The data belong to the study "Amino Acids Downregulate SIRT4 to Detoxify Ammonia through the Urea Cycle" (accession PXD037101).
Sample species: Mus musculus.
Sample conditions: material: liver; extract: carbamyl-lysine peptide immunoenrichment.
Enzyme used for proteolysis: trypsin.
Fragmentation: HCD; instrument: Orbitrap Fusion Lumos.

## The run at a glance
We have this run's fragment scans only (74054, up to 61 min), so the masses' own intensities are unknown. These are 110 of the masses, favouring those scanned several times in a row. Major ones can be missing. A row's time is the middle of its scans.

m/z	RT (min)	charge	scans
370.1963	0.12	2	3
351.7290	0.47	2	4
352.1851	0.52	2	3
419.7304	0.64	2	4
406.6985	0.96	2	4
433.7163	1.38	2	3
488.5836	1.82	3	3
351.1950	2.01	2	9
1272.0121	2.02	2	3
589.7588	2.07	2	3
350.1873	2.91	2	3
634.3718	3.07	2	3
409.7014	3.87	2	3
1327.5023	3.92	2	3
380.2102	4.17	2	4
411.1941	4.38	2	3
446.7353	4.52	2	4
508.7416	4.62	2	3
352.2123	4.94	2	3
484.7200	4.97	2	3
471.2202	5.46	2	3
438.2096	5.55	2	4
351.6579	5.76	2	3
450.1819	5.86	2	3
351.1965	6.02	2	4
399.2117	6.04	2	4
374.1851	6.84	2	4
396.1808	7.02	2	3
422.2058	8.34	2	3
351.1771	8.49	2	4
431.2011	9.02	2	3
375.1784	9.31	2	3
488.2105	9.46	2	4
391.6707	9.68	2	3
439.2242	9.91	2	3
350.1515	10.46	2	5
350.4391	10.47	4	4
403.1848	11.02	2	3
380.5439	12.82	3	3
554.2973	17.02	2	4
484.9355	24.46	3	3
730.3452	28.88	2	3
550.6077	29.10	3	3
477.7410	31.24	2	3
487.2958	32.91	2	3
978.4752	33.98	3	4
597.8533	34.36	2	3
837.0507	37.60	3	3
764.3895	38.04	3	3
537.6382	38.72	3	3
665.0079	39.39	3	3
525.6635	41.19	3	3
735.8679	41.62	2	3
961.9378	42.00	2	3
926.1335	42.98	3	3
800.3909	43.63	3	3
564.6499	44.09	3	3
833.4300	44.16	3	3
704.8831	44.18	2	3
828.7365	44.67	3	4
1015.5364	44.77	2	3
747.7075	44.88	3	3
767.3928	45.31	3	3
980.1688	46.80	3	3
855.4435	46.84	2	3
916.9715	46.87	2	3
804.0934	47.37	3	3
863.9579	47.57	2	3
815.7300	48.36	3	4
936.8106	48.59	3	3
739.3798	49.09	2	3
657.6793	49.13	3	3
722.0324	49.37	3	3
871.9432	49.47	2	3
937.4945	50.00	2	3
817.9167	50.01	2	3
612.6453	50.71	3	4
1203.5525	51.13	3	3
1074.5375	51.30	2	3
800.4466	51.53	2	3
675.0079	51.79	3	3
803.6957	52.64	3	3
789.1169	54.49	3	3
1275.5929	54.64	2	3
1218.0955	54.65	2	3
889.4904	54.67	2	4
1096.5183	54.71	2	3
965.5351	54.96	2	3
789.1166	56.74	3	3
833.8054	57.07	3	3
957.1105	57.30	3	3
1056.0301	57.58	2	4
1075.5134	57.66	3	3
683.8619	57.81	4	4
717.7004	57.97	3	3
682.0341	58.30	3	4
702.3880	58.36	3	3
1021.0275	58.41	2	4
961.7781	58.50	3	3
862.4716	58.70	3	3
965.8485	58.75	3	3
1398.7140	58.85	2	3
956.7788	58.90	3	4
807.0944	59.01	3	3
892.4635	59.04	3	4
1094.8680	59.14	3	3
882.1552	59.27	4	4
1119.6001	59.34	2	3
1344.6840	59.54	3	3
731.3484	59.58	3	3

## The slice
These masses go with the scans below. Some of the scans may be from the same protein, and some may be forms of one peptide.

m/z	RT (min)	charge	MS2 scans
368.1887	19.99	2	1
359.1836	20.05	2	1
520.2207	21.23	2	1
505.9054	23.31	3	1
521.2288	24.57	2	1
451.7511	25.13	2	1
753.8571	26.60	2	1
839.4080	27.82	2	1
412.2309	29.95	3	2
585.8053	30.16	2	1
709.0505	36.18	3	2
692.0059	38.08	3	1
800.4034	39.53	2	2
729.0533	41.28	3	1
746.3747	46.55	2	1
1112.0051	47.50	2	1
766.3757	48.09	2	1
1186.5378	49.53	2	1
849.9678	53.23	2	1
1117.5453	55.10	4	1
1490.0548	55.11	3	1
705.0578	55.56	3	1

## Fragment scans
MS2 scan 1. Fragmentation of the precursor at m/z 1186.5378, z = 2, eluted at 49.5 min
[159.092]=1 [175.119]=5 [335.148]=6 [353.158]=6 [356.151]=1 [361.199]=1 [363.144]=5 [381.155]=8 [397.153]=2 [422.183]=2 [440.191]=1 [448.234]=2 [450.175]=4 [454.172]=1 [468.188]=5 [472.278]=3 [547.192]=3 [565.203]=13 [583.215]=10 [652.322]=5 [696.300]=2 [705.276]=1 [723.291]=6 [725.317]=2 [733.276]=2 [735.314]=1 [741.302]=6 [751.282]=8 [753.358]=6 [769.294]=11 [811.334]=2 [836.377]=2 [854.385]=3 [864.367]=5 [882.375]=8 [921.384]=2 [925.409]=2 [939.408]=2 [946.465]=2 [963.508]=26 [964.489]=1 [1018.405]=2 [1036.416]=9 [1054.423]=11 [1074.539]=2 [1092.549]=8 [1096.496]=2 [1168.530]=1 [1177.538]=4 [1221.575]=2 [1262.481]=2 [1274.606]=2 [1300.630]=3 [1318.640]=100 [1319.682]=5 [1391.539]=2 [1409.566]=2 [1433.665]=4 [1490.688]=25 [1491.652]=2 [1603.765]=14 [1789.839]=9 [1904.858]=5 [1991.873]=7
Interpretation: EGGHSDWLGDPEEPLTGFSWR (99%)
From: Atlastin-3 (Atl3, Q91YH5)
Identified fragments: 175.12: y1, 361.20: y2, 448.23: y3, 652.32: y5, 753.36: y6, 963.51: y8, 1092.55: y9, 1221.58: y10, 1318.64: y11, 1433.67: y12, 1490.69: y13, 1603.77: y14, 1789.84: y15, 1904.86: y16, 381.16: b4, 468.19: b5, 583.22: b6, 769.29: b7, 882.38: b8, 939.41: b9, 1054.42: b10, 1409.57: b13, 705.28: b13++, 946.47: y8-NH3, 1074.54: y9-H2O, 1300.63: y11-H2O, 363.14: b4-H2O, 450.18: b5-H2O, 565.20: b6-H2O, 751.28: b7-H2O, 864.37: b8-H2O, 921.38: b9-H2O, 1036.42: b10-H2O, 1391.54: b13-H2O, 353.16: a4, 440.19: a5, 854.39: a8, 1177.54: precursor-H2O++, 159.09: imm. W

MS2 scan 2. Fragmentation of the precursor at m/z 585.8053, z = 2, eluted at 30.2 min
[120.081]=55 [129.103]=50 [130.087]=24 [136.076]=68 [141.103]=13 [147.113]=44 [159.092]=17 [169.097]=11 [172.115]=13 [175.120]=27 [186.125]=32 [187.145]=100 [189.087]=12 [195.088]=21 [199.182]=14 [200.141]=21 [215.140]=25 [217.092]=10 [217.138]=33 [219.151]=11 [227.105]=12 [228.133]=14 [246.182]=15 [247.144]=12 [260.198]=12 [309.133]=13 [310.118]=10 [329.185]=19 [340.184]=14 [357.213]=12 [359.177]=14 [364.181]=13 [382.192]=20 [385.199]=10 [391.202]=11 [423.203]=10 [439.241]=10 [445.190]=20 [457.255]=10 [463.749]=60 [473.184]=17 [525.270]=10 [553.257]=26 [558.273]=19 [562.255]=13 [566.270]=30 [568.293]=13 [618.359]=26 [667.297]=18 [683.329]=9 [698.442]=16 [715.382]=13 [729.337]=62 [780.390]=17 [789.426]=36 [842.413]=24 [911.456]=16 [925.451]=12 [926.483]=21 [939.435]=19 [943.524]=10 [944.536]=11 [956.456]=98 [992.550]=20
Interpretation: MIHGNPFNLK (90%)
From: Glycine N-acyltransferase (Glyat, Q91XE0)
Identified fragments: 147.11: y1, 260.20: y2, 618.36: y5, 789.43: y7, 926.48: y8, 463.75: y8++, 382.19: b3, 553.26: b5, 129.10: y1-H2O, 130.09: y1-NH3, 357.21: y3-NH3, 715.38: y6-NH3, 364.18: b3-H2O, 217.14: a2, 309.13: int. HGN, 120.08: imm. F

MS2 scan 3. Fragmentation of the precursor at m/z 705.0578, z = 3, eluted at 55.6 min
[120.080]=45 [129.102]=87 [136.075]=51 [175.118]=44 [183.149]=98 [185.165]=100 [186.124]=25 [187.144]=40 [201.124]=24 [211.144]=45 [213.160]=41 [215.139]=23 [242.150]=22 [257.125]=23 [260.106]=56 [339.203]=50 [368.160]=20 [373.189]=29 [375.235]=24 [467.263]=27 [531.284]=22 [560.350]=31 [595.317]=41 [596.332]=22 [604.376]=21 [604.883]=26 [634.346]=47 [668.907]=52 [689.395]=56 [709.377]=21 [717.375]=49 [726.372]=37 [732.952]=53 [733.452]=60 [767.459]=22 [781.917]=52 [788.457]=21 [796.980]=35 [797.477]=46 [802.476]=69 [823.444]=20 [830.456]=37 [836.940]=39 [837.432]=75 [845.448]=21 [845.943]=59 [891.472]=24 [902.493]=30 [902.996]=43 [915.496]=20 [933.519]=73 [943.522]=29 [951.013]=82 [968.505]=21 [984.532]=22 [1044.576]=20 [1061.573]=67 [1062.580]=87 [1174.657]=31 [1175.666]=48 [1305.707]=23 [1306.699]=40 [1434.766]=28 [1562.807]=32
Interpretation: unassigned

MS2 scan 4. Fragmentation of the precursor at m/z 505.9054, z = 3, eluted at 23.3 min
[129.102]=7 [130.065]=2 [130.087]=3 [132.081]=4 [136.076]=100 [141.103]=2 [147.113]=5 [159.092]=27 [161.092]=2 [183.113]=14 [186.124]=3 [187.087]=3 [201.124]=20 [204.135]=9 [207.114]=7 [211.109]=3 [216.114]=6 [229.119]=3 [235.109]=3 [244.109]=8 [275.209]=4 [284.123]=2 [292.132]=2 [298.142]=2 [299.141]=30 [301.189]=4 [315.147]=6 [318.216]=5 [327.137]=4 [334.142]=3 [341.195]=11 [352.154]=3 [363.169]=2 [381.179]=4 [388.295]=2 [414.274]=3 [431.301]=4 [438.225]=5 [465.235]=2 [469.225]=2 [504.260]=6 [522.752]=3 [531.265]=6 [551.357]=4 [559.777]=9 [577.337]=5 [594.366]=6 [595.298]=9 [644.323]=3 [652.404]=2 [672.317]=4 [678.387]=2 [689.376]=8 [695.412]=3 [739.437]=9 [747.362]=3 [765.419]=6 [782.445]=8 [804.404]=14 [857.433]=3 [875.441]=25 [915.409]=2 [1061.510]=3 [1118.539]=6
Interpretation: YYAGWADK[Carbamidomethyl]YHGK (75%)
From: Aldehyde dehydrogenase, mitochondrial (Aldh2, P47738), if the peptide is right
Identified fragments: 147.11: y1, 204.14: y2, 341.20: y3, 504.26: y4, 689.38: y5, 804.40: y6, 875.44: y7, 438.23: y7++, 1061.51: y8, 531.27: y8++, 1118.54: y9, 559.78: y9++, 595.30: y10++, 327.14: b2, 129.10: y1-H2O, 130.09: y1-NH3, 186.12: y2-H2O, 857.43: y7-H2O, 522.75: y8-NH3++, 299.14: a2, 207.11: int. YA-CO, 216.11: int. GW-CO, 235.11: int. YA, 244.11: int. GW, 292.13: int. YAG, 315.15: int. AGW, 136.08: imm. Y, 159.09: imm. W

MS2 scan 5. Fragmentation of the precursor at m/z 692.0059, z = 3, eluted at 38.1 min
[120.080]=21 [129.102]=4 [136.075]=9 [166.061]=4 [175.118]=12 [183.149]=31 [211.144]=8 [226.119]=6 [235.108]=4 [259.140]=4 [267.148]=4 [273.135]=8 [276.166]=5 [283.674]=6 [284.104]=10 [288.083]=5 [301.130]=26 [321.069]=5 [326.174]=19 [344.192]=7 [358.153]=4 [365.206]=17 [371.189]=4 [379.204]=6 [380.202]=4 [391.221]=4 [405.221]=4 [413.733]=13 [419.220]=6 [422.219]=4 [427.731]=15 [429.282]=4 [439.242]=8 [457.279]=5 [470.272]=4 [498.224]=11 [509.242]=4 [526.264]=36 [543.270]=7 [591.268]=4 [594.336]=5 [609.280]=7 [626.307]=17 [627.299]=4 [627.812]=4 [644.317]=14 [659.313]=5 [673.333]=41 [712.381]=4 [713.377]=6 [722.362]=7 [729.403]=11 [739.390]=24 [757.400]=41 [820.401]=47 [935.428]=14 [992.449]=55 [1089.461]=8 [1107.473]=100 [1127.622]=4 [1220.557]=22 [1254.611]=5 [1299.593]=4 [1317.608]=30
Interpretation: YHGK[Carbamidomethyl]TIPIDGDFFSYTR (90%)
From: Aldehyde dehydrogenase, mitochondrial (Aldh2, P47738)
Identified fragments: 175.12: y1, 276.17: y2, 526.26: y4, 673.33: y5, 820.40: y6, 935.43: y7, 992.45: y8, 1107.47: y9, 1220.56: y10, 1317.61: y11, 659.31: y11++, 301.13: b2, 358.15: b3, 543.27: b4, 644.32: b5, 757.40: b6, 379.20: b6++, 427.73: b7++, 1254.61: b11, 627.81: b11++, 259.14: y2-NH3, 509.24: y4-NH3, 1089.46: y9-H2O, 1299.59: y11-H2O, 626.31: b5-H2O, 739.39: b6-H2O, 419.22: b7-NH3++, 273.14: a2, 729.40: a6, 183.15: int. IP-CO, 211.14: int. IP, 235.11: int. FS, 288.08: int. DGD, 326.17: int. PID, 344.19: int. GK[Carbamidomethyl]T, 380.20: int. HGK[Carbamidomethyl], 457.28: int. GK[Carbamidomethyl]TI, 498.22: int. PIDGD, 120.08: imm. F, 136.08: imm. Y

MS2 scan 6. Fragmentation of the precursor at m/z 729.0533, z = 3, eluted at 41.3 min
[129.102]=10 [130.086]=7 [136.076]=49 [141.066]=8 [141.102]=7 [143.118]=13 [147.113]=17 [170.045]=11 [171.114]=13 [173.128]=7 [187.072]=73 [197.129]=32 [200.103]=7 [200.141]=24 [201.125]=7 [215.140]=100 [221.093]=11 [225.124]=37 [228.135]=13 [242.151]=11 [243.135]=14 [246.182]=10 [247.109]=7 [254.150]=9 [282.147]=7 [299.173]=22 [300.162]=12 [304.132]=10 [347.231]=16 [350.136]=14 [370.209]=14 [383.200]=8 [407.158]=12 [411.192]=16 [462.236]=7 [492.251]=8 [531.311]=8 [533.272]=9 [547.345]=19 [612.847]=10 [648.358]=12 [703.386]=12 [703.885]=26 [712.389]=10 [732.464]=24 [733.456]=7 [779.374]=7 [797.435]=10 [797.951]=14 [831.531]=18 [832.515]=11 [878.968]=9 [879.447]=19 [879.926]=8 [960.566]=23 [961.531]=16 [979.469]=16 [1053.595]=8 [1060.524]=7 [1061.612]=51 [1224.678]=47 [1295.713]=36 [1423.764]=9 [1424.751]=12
Interpretation: ELGEYGLQAYTEVK[Carbamidomethyl]TVTVK (90%)
From: Aldehyde dehydrogenase, mitochondrial (Aldh2, P47738)
Identified fragments: 147.11: y1, 246.18: y2, 347.23: y3, 547.35: y5, 732.46: y6, 831.53: y7, 960.57: y8, 1061.61: y9, 531.31: y9++, 1224.68: y10, 612.85: y10++, 1295.71: y11, 648.36: y11++, 1423.76: y12, 712.39: y12++, 797.44: y14++, 878.97: y15++, 243.14: b2, 129.10: y1-H2O, 130.09: y1-NH3, 703.39: y12-H2O++, 703.89: y12-NH3++, 225.12: b2-H2O, 282.15: b3-H2O, 411.19: b4-H2O, 215.14: a2, 143.12: int. LG-CO, 171.11: int. LG, 187.07: int. GE, 200.10: int. QA, 221.09: int. YG, 242.15: int. LQ, 299.17: int. GLQ, 350.14: int. GEY, 370.21: int. GLQA, 407.16: int. GEYG, 462.24: int. YGLQ, 136.08: imm. Y

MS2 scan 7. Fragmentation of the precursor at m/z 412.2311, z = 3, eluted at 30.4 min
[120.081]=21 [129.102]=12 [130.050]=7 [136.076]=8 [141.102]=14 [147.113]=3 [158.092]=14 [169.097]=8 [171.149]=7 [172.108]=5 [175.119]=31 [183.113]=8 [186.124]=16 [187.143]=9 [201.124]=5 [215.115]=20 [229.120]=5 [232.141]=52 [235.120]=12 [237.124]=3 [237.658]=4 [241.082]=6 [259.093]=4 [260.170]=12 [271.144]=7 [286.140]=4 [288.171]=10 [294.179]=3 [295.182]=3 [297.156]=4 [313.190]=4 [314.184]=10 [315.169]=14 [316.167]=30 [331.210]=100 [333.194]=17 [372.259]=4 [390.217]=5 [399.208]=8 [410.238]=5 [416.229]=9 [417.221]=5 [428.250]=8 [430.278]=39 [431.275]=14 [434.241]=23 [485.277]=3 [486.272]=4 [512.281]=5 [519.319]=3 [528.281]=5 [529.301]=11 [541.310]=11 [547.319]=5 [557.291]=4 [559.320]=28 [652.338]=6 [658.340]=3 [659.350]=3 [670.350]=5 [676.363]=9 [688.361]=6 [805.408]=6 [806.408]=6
Interpretation: FK[Carbamidomethyl]TIEEVVGR (50%) or [Carbamidomethyl]-FKTIEEVVGR (25%)
Too few site-determining ions to place the modification firmly.
From: Aldehyde dehydrogenase, mitochondrial (Aldh2, P47738), if the peptide is right
Identified fragments under the best match: 175.12: y1, 232.14: y2, 331.21: y3, 430.28: y4, 559.32: y5, 688.36: y6, 333.19: b2, 434.24: b3, 547.32: b4, 676.36: b5, 805.41: b6, 158.09: y1-NH3, 215.12: y2-NH3, 314.18: y3-NH3, 541.31: y5-H2O, 670.35: y6-H2O, 316.17: b2-NH3, 416.23: b3-H2O, 659.35: b5-NH3, 201.12: int. EV-CO, 229.12: int. EV, 241.08: int. EE-H2O, 259.09: int. EE, 529.30: int. K[Carbamidomethyl]TIE, 120.08: imm. F

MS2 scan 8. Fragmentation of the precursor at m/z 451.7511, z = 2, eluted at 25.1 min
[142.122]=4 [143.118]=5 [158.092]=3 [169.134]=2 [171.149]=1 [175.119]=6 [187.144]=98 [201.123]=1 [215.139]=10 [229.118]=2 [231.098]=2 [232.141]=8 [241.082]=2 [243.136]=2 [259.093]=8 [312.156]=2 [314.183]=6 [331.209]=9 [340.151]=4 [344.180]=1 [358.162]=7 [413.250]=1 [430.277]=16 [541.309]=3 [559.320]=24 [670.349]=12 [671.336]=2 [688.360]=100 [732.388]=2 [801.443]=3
Interpretation: TIEEVVGR (99%)
From: Aldehyde dehydrogenase, mitochondrial (Aldh2, P47738)
Identified fragments: 175.12: y1, 232.14: y2, 331.21: y3, 430.28: y4, 559.32: y5, 688.36: y6, 801.44: y7, 215.14: b2, 344.18: b3, 158.09: y1-NH3, 314.18: y3-NH3, 413.25: y4-NH3, 541.31: y5-H2O, 670.35: y6-H2O, 671.34: y6-NH3, 187.14: a2, 201.12: int. EV-CO, 229.12: int. EV, 231.10: int. EE-CO, 241.08: int. EE-H2O, 259.09: int. EE, 340.15: int. EEV-H2O, 358.16: int. EEV

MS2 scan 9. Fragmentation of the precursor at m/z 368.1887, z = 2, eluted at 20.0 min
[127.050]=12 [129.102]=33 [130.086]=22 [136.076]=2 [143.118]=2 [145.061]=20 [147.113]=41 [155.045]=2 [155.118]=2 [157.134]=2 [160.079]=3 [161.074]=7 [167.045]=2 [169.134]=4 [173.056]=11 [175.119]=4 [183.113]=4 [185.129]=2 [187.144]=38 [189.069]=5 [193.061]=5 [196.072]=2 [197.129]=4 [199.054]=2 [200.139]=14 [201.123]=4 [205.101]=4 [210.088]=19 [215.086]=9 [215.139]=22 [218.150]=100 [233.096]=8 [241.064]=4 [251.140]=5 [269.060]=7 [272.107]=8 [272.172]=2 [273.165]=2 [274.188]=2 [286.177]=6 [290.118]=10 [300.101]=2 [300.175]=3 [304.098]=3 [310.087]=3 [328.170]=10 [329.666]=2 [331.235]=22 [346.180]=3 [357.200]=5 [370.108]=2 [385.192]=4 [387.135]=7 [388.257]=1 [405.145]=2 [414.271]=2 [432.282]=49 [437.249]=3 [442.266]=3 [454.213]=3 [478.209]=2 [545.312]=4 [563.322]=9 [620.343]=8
Interpretation: DGMTIAK (99%)
From: Aldehyde dehydrogenase, mitochondrial (Aldh2, P47738)
Identified fragments: 147.11: y1, 218.15: y2, 331.24: y3, 432.28: y4, 563.32: y5, 620.34: y6, 173.06: b2, 304.10: b3, 405.15: b4, 129.10: y1-H2O, 130.09: y1-NH3, 200.14: y2-H2O, 201.12: y2-NH3, 414.27: y4-H2O, 545.31: y5-H2O, 155.05: b2-H2O, 387.14: b4-H2O, 145.06: a2, 157.13: int. IA-CO, 161.07: int. GM-CO, 185.13: int. IA, 187.14: int. TI-CO, 189.07: int. GM, 197.13: int. TI-H2O, 205.10: int. MT-CO, 215.09: int. MT-H2O, 215.14: int. TI, 233.10: int. MT, 272.11: int. GMT-H2O, 286.18: int. TIA, 290.12: int. GMT, 328.17: int. MTI-H2O, 346.18: int. MTI

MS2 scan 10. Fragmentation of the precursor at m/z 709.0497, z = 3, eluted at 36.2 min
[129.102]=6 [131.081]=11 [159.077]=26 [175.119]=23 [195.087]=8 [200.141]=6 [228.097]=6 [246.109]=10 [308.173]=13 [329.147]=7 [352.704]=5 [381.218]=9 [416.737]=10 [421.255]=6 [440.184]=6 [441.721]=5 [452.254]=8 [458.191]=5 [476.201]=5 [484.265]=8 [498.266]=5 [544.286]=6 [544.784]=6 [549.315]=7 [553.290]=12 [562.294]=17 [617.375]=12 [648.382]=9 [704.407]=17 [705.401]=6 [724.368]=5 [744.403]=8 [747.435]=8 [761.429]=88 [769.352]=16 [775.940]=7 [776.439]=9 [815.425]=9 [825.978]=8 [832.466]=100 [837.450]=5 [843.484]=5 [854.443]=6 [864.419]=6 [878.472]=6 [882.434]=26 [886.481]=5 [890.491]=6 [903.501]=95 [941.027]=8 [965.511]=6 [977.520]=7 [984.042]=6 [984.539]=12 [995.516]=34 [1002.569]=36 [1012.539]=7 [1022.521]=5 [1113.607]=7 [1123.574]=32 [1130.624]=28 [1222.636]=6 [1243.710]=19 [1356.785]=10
Interpretation: TGSTEVGHLIQVAAGSSNLKR (99%)
From: Aldehyde dehydrogenase, mitochondrial (Aldh2, P47738)
Identified fragments: 175.12: y1, 617.38: y5, 704.41: y6, 352.70: y6++, 761.43: y7, 381.22: y7++, 832.47: y8, 416.74: y8++, 903.50: y9, 452.25: y9++, 1002.57: y10, 1130.62: y11, 1243.71: y12, 1356.79: y13, 747.44: y14++, 775.94: y15++, 984.04: y19++, 1012.54: y20++, 159.08: b2, 246.11: b3, 476.20: b5, 769.35: b8, 882.43: b9, 441.72: b9++, 995.52: b10, 498.27: b10++, 1123.57: b11, 562.29: b11++, 1222.64: b12, 200.14: y3-NH3++, 744.40: y7-NH3, 886.48: y9-NH3, 1113.61: y11-NH3, 228.10: b3-H2O, 329.15: b4-H2O, 458.19: b5-H2O, 864.42: b9-H2O, 553.29: b11-H2O++, 131.08: a2, 854.44: a9, 195.09: int. GH, 308.17: int. GHL, 421.26: int. GHLI, 776.44: y15++ 13C, 984.54: y19++ 13C

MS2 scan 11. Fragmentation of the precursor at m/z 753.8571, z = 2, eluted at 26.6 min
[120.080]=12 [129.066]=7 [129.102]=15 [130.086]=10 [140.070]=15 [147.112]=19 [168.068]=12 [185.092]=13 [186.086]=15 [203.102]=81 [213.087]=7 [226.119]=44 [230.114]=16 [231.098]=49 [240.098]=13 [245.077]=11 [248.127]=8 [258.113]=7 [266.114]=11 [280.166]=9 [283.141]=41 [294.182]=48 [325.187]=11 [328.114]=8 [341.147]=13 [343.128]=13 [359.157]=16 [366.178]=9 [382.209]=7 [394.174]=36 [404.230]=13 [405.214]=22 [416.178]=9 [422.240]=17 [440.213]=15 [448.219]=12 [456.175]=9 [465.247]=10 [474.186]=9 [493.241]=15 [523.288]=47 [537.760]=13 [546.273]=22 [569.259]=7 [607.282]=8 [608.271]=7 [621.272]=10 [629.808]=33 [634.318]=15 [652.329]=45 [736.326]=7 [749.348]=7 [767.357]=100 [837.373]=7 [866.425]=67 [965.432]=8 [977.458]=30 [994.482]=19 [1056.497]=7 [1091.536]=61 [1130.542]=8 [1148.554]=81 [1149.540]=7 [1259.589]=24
Interpretation: TEQGPQVDETQFK (99%)
From: Aldehyde dehydrogenase, mitochondrial (Aldh2, P47738)
Identified fragments: 147.11: y1, 294.18: y2, 422.24: y3, 523.29: y4, 652.33: y5, 767.36: y6, 866.43: y7, 994.48: y8, 1091.54: y9, 546.27: y9++, 1148.55: y10, 231.10: b2, 359.16: b3, 416.18: b4, 129.10: y1-H2O, 130.09: y1-NH3, 404.23: y3-H2O, 405.21: y3-NH3, 634.32: y5-H2O, 749.35: y6-H2O, 977.46: y8-NH3, 537.76: y9-NH3++, 1130.54: y10-H2O, 1259.59: y11-NH3, 629.81: y11-H2O++, 213.09: b2-H2O, 341.15: b3-H2O, 837.37: b8-H2O, 203.10: a2, 186.09: int. QG, 226.12: int. PQ, 230.11: int. TQ, 245.08: int. DE, 283.14: int. QGP, 325.19: int. PQV, 382.21: int. GPQV, 440.21: int. PQVD, 474.19: int. DETQ, 569.26: int. PQVDE, 120.08: imm. F

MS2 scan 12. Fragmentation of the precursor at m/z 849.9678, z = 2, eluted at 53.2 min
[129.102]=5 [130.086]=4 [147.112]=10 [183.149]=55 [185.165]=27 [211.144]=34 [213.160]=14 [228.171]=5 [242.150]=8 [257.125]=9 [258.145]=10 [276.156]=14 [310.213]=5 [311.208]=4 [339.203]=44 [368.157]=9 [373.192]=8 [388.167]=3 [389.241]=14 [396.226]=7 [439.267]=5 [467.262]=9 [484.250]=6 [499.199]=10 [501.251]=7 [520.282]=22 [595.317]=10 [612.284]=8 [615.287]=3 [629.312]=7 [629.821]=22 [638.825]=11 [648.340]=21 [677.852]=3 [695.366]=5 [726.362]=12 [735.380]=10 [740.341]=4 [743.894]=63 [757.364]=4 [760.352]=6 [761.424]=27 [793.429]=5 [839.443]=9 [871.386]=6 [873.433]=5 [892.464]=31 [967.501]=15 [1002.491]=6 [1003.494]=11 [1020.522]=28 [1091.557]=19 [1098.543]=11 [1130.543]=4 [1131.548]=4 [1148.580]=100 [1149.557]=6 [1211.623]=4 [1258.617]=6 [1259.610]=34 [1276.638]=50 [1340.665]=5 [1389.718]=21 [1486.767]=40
Interpretation: IVPLQGAQMLQMLEK (99%)
From: Glycine N-acyltransferase (Glyat, Q91XE0)
Identified fragments: 147.11: y1, 276.16: y2, 389.24: y3, 520.28: y4, 648.34: y5, 761.42: y6, 892.46: y7, 1020.52: y8, 1091.56: y9, 1148.58: y10, 1276.64: y11, 638.83: y11++, 1389.72: y12, 695.37: y12++, 1486.77: y13, 743.89: y13++, 793.43: y14++, 213.16: b2, 310.21: b3, 129.10: y1-H2O, 130.09: y1-NH3, 258.15: y2-H2O, 1003.49: y8-NH3, 1131.55: y10-NH3, 1258.62: y11-H2O, 1259.61: y11-NH3, 629.82: y11-H2O++, 735.38: y13-NH3++, 185.17: a2, 183.15: int. PL-CO, 211.14: int. PL, 242.15: int. LQ, 257.13: int. QGA, 339.20: int. PLQ, 373.19: int. QML, 388.17: int. GAQM, 396.23: int. PLQG, 467.26: int. PLQGA, 501.25: int. QMLQ, 595.32: int. PLQGAQ

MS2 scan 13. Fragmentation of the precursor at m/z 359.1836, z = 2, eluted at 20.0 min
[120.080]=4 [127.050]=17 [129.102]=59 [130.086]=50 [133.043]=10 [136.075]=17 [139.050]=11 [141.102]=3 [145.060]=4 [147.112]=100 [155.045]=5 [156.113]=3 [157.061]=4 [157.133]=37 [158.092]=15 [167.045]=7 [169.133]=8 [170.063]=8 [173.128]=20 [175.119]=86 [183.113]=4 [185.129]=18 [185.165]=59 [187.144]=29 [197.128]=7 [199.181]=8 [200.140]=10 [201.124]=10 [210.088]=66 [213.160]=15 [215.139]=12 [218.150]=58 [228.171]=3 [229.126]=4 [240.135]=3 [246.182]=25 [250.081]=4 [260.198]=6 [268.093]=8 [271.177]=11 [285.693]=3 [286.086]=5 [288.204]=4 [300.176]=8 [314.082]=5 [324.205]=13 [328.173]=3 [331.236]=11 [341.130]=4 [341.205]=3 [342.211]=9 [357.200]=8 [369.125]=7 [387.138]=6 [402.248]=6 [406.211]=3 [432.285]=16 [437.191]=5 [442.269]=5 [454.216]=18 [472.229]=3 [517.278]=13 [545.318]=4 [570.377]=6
Against scan 9, the neutral mass is about 18.01 Da lighter. The peaks in common include scan 9's y1, y2, y3 and y4. Moved by the same mass: that scan's b2 to 155.05, b3 to 286.09, b4 to 387.14.
Interpretation: D[Dehydrated]GMTIAK (85%)
From: Aldehyde dehydrogenase, mitochondrial (Aldh2, P47738)
Identified fragments: 147.11: y1, 218.15: y2, 331.24: y3, 432.29: y4, 155.05: b2, 286.09: b3, 387.14: b4, 129.10: y1-H2O, 130.09: y1-NH3, 200.14: y2-H2O, 201.12: y2-NH3, 545.32: y5-H2O, 369.13: b4-H2O, 127.05: a2

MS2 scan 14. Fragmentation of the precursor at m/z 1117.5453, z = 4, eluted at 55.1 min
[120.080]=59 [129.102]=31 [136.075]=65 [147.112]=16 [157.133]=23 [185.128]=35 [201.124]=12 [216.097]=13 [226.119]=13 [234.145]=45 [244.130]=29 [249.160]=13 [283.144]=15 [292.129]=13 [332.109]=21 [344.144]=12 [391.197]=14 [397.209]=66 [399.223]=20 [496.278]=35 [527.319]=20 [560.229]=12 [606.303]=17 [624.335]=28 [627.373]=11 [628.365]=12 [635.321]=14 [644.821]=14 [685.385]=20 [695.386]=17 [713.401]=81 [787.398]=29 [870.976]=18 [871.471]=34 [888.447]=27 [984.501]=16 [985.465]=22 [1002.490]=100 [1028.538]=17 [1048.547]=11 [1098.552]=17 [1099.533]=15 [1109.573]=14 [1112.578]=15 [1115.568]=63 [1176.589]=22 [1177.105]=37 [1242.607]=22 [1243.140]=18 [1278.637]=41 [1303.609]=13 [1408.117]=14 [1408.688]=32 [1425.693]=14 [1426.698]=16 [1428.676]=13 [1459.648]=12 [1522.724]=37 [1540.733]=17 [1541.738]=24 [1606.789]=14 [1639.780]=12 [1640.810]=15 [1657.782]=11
Interpretation: ALVDKWPDFNTVVVRPQEQEMTDDLDFYINTYQVYSK (99%)
From: Glycine N-acyltransferase (Glyat, Q91XE0)
Identified fragments: 147.11: y1, 234.15: y2, 397.21: y3, 496.28: y4, 624.34: y5, 787.40: y6, 888.45: y7, 1002.49: y8, 1115.57: y9, 1278.64: y10, 1425.69: y11, 1540.73: y12, 185.13: b2, 399.22: b4, 527.32: b5, 713.40: b6, 870.98: b15++, 1176.59: b20++, 129.10: y1-H2O, 985.47: y8-NH3, 1098.55: y9-NH3, 1408.69: y11-NH3, 1522.72: y12-H2O, 695.39: b6-H2O, 635.32: b11-H2O++, 157.13: a2, 201.12: int. TV, 216.10: int. NT, 226.12: int. PQ, 244.13: int. DK, 292.13: int. YQ, 332.11: int. TDD, 344.14: int. DDL, 391.20: int. YIN, 120.08: imm. F, 136.08: imm. Y, 871.47: b15++ 13C, 1426.70: y11 13C, 1541.74: y12 13C

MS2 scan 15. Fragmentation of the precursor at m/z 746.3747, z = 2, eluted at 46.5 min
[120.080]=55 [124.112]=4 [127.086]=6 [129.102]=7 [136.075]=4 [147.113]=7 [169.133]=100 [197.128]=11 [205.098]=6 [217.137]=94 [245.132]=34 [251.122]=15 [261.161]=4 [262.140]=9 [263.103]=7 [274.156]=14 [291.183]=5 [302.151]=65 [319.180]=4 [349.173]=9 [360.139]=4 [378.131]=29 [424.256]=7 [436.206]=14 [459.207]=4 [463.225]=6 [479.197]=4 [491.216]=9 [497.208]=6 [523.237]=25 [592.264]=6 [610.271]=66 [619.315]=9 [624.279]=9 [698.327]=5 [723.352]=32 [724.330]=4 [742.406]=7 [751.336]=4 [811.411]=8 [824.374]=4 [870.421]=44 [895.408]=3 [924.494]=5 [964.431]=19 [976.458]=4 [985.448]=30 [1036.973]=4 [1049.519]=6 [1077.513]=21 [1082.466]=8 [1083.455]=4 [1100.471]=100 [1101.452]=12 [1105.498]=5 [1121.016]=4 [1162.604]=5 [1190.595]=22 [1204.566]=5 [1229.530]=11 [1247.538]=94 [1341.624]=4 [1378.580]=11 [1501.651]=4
Interpretation: HEPVGVC[Carbamidomethyl]GQIIPW (75%)
From: Aldehyde dehydrogenase, mitochondrial (Aldh2, P47738) (or a close relative), if the peptide is right
Identified fragments: 205.10: y1, 302.15: y2, 463.23: b4, 619.32: b6, 964.43: b9, 1077.51: b10, 1190.60: b11, 1049.52: a10, 1162.60: a11

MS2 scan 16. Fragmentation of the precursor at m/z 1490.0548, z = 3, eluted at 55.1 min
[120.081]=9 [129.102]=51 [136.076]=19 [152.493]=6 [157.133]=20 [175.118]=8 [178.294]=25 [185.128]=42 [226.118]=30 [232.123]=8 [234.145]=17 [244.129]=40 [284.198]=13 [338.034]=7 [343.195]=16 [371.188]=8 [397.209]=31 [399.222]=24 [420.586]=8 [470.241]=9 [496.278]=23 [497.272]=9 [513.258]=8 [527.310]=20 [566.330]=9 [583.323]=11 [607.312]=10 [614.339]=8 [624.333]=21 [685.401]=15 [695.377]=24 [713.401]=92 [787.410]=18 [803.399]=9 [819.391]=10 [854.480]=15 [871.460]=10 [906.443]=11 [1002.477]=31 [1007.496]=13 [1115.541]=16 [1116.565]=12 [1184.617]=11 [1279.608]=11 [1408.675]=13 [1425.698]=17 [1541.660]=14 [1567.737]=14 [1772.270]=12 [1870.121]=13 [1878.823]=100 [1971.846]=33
Interpretation: ALVDKWPDFNTVVVRPQEQEMTDDLDFYINTYQVYSK at M+1 (70%) or ALVDKWPDFN[Deamidated]TVVVRPQEQEMTDDLDFYINTYQVYSK (15%)
The 1 Da shift has two readings: isotope or deamidation.
From: Glycine N-acyltransferase (Glyat, Q91XE0)
Identified fragments under the best match: 234.15: y2, 397.21: y3, 496.28: y4, 624.33: y5, 787.41: y6, 1002.48: y8, 1425.70: y11, 185.13: b2, 284.20: b3, 399.22: b4, 527.31: b5, 713.40: b6, 129.10: y1-H2O, 607.31: y5-NH3, 1408.68: y11-NH3, 695.38: b6-H2O, 157.13: a2, 685.40: a6, 226.12: int. PQ, 244.13: int. DK, 343.20: int. VDK, 120.08: imm. F, 136.08: imm. Y

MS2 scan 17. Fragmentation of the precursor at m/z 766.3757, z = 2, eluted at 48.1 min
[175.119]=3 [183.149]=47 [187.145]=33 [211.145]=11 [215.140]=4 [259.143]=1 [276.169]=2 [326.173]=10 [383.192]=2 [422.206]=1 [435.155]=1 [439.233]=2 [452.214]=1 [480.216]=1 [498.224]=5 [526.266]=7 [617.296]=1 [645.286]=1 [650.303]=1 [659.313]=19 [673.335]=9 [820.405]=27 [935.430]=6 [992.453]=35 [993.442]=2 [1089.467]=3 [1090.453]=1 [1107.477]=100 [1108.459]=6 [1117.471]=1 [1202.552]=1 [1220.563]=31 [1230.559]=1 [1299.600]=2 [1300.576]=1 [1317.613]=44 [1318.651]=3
Against scan 5, the neutral mass is about 542.26 Da lighter. Shared peaks include scan 5's y5, y6, y7, y8, y9, y10, y11 and y11++. Shifted by that mass: scan 5's b6 to 215.14 (b2 here).
Interpretation: TIPIDGDFFSYTR (99%)
From: Aldehyde dehydrogenase, mitochondrial (Aldh2, P47738)
Identified fragments: 175.12: y1, 276.17: y2, 439.23: y3, 526.27: y4, 673.34: y5, 820.41: y6, 935.43: y7, 992.45: y8, 1107.48: y9, 1220.56: y10, 1317.61: y11, 659.31: y11++, 215.14: b2, 259.14: y2-NH3, 422.21: y3-NH3, 1089.47: y9-H2O, 1090.45: y9-NH3, 1202.55: y10-H2O, 1299.60: y11-H2O, 650.30: y11-H2O++, 187.15: a2, 183.15: int. IP-CO, 211.15: int. IP, 326.17: int. PID, 383.19: int. PIDG, 435.16: int. DGDF, 498.22: int. PIDGD

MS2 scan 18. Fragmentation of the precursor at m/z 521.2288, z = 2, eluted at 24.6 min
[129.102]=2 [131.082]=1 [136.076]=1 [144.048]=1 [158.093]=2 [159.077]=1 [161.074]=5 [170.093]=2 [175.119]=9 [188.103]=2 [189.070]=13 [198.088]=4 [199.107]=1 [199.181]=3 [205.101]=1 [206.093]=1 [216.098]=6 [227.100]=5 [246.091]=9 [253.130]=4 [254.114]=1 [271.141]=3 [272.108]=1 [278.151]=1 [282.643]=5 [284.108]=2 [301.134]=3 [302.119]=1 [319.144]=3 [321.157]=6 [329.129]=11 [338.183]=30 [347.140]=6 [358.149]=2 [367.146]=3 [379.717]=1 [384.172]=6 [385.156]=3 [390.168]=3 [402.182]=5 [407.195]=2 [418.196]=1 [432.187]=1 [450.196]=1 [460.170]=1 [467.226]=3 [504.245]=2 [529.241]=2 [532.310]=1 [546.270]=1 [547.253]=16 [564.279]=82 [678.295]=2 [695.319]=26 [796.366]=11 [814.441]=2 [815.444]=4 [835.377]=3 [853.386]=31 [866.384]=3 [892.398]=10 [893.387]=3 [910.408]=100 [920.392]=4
Interpretation: MGGTMPEYR (99%)
From: Glycine N-acyltransferase (Glyat, Q91XE0)
Identified fragments: 175.12: y1, 338.18: y2, 467.23: y3, 564.28: y4, 282.64: y4++, 695.32: y5, 796.37: y6, 853.39: y7, 910.41: y8, 189.07: b2, 246.09: b3, 347.14: b4, 158.09: y1-NH3, 321.16: y2-NH3, 450.20: y3-NH3, 546.27: y4-H2O, 547.25: y4-NH3, 678.30: y5-NH3, 835.38: y7-H2O, 418.20: y7-H2O++, 892.40: y8-H2O, 893.39: y8-NH3, 329.13: b4-H2O, 460.17: b5-H2O, 161.07: a2, 319.14: a4, 131.08: int. GT-CO, 159.08: int. GT, 198.09: int. GGT-H2O, 216.10: int. GGT, 390.17: int. PEY, 136.08: imm. Y

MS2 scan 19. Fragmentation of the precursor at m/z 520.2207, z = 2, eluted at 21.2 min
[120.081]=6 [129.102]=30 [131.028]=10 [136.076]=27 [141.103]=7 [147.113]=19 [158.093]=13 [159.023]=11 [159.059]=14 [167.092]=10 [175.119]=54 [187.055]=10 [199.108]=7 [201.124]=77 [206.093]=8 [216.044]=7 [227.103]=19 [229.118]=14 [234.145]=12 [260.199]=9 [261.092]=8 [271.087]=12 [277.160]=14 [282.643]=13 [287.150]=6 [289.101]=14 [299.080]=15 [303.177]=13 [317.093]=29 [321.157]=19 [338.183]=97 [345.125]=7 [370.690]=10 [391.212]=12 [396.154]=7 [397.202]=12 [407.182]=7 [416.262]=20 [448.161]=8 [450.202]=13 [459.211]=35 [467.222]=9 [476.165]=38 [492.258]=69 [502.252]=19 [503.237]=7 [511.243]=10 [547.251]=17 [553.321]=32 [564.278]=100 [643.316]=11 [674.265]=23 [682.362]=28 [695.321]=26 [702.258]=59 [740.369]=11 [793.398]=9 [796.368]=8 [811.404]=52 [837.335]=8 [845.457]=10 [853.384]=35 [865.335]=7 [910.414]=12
Interpretation: no confident match

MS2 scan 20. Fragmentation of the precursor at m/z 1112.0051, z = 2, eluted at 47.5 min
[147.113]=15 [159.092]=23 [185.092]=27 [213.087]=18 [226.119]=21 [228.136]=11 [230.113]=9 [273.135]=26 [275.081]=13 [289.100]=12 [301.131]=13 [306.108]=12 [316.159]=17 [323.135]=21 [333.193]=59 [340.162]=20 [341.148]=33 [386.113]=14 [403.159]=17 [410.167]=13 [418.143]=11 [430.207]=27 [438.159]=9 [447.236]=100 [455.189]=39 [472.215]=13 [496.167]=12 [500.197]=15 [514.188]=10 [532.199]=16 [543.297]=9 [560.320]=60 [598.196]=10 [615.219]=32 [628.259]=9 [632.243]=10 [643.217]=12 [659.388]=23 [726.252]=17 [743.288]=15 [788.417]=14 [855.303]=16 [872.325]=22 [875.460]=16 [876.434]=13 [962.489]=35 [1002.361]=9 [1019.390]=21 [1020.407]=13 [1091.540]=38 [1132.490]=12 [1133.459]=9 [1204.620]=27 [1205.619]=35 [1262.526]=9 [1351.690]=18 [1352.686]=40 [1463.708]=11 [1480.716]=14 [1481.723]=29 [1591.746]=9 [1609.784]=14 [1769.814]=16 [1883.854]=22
Interpretation: DPQNC[Carbamidomethyl]QEFLESSEVINWK (99%)
From: Glycine N-acyltransferase (Glyat, Q91XE0)
Identified fragments: 147.11: y1, 333.19: y2, 447.24: y3, 560.32: y4, 659.39: y5, 875.46: y7, 962.49: y8, 1091.54: y9, 1204.62: y10, 1351.69: y11, 1480.72: y12, 213.09: b2, 341.15: b3, 455.19: b4, 615.22: b5, 743.29: b6, 872.33: b7, 1019.39: b8, 1132.49: b9, 430.21: y3-NH3, 543.30: y4-NH3, 1463.71: y12-NH3, 1591.75: y13-NH3, 323.14: b3-H2O, 438.16: b4-NH3, 598.20: b5-NH3, 726.25: b6-NH3, 855.30: b7-NH3, 1002.36: b8-NH3, 185.09: a2, 226.12: int. PQ, 228.14: int. IN, 273.14: int. NW-CO, 275.08: int. NC[Carbamidomethyl], 301.13: int. NW, 340.16: int. PQN, 418.14: int. C[Carbamidomethyl]QE, 500.20: int. PQNC[Carbamidomethyl], 159.09: imm. W, 1205.62: y10 13C

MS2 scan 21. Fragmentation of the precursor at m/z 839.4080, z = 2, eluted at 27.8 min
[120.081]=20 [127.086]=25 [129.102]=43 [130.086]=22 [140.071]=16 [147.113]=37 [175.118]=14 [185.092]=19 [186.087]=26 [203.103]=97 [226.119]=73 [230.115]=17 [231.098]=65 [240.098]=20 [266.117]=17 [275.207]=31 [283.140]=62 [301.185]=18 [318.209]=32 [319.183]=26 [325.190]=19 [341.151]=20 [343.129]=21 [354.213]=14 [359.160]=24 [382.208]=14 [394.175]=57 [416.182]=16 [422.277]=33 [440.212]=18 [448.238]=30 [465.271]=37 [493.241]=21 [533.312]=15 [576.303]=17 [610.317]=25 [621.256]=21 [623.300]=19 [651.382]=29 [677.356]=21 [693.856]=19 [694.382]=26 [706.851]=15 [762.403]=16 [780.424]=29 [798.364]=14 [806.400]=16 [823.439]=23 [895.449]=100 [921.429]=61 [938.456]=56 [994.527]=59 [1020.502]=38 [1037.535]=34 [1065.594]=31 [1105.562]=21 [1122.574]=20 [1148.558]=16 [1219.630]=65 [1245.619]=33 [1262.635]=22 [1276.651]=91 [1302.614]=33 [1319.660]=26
Interpretation: unknown

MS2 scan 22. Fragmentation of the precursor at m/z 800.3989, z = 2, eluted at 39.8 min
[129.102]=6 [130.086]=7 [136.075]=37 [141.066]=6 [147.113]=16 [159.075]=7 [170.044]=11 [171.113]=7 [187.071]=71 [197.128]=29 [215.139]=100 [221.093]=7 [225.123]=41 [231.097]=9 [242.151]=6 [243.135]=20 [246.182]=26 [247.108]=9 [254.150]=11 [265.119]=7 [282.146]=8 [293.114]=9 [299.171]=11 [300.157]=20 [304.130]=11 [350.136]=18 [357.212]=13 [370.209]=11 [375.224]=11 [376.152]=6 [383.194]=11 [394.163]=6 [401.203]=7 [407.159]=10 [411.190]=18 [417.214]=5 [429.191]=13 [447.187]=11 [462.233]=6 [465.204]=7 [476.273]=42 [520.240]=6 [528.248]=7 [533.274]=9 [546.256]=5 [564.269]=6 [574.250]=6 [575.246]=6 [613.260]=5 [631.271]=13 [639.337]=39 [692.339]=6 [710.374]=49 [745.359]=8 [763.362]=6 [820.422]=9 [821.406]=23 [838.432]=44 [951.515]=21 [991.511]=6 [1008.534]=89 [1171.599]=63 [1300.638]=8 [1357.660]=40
Against scan 6, this peptide measures about 585.35 Da lighter. The peaks in common include scan 6's b2, y1 and y2. Moved by the same mass: scan 6's y10 to 639.34 (y5 here), y11 to 710.37 (y6 here).
Interpretation: ELGEYGLQAYTEVK (99%)
From: Aldehyde dehydrogenase, mitochondrial (Aldh2, P47738)
Identified fragments: 147.11: y1, 246.18: y2, 375.22: y3, 476.27: y4, 639.34: y5, 710.37: y6, 838.43: y7, 951.52: y8, 1008.53: y9, 1171.60: y10, 1300.64: y11, 1357.66: y12, 243.14: b2, 300.16: b3, 129.10: y1-H2O, 130.09: y1-NH3, 357.21: y3-H2O, 820.42: y7-H2O, 821.41: y7-NH3, 991.51: y9-NH3, 225.12: b2-H2O, 282.15: b3-H2O, 411.19: b4-H2O, 574.25: b5-H2O, 631.27: b6-H2O, 215.14: a2, 159.08: int. GE-CO, 171.11: int. LG, 187.07: int. GE, 221.09: int. YG, 231.10: int. TE, 242.15: int. LQ, 247.11: int. YT-H2O, 265.12: int. YT, 293.11: int. EY, 299.17: int. GLQ, 350.14: int. GEY, 370.21: int. GLQA, 376.15: int. YTE-H2O, 394.16: int. YTE, 407.16: int. GEYG, 462.23: int. YGLQ, 136.08: imm. Y

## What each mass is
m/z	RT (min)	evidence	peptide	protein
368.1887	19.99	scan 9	DGMTIAK	Aldh2
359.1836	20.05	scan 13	D[Dehydrated]GMTIAK	Aldh2
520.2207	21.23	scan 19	unassigned	-
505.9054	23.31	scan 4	YYAGWADK[Carbamidomethyl]YHGK (uncertain)	Aldh2, if the peptide is right
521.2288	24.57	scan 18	MGGTMPEYR	Glyat
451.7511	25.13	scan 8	TIEEVVGR	Aldh2
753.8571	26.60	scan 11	TEQGPQVDETQFK	Aldh2
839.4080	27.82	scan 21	unassigned	-
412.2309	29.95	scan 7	FK[Carbamidomethyl]TIEEVVGR (only a guess)	Aldh2, if the peptide is right
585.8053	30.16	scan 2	MIHGNPFNLK	Glyat
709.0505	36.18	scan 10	TGSTEVGHLIQVAAGSSNLKR	Aldh2
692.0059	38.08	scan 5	YHGK[Carbamidomethyl]TIPIDGDFFSYTR	Aldh2
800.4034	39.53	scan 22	ELGEYGLQAYTEVK	Aldh2
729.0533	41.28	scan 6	ELGEYGLQAYTEVK[Carbamidomethyl]TVTVK	Aldh2
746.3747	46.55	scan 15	HEPVGVC[Carbamidomethyl]GQIIPW (uncertain)	Aldh2 (or a close relative), if the peptide is right
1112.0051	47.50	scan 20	DPQNC[Carbamidomethyl]QEFLESSEVINWK	Glyat
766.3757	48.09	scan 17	TIPIDGDFFSYTR	Aldh2
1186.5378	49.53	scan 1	EGGHSDWLGDPEEPLTGFSWR	Atl3
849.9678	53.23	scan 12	IVPLQGAQMLQMLEK	Glyat
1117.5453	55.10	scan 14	ALVDKWPDFNTVVVRPQEQEMTDDLDFYINTYQVYSK	Glyat
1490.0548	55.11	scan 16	ALVDKWPDFNTVVVRPQEQEMTDDLDFYINTYQVYSK at M+1 (uncertain)	Glyat
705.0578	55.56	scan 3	unassigned	-

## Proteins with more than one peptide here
- Scans 2, 12, 14, 16, 18 and 20: 5 peptides of Glycine N-acyltransferase (Glyat, Q91XE0). These scans cover residues 2-16, 35-99 and 230-238 of its 296 residues.
- Scans 5, 6, 8, 9, 10, 11, 13, 17 and 22: 8 peptides of Aldehyde dehydrogenase, mitochondrial (Aldh2, P47738). These scans cover residues 158-174, 263-283, 358-370, 410-416, 431-438 and 495-513 of its 519 residues. Scans 4, 7 and 15 may belong here too.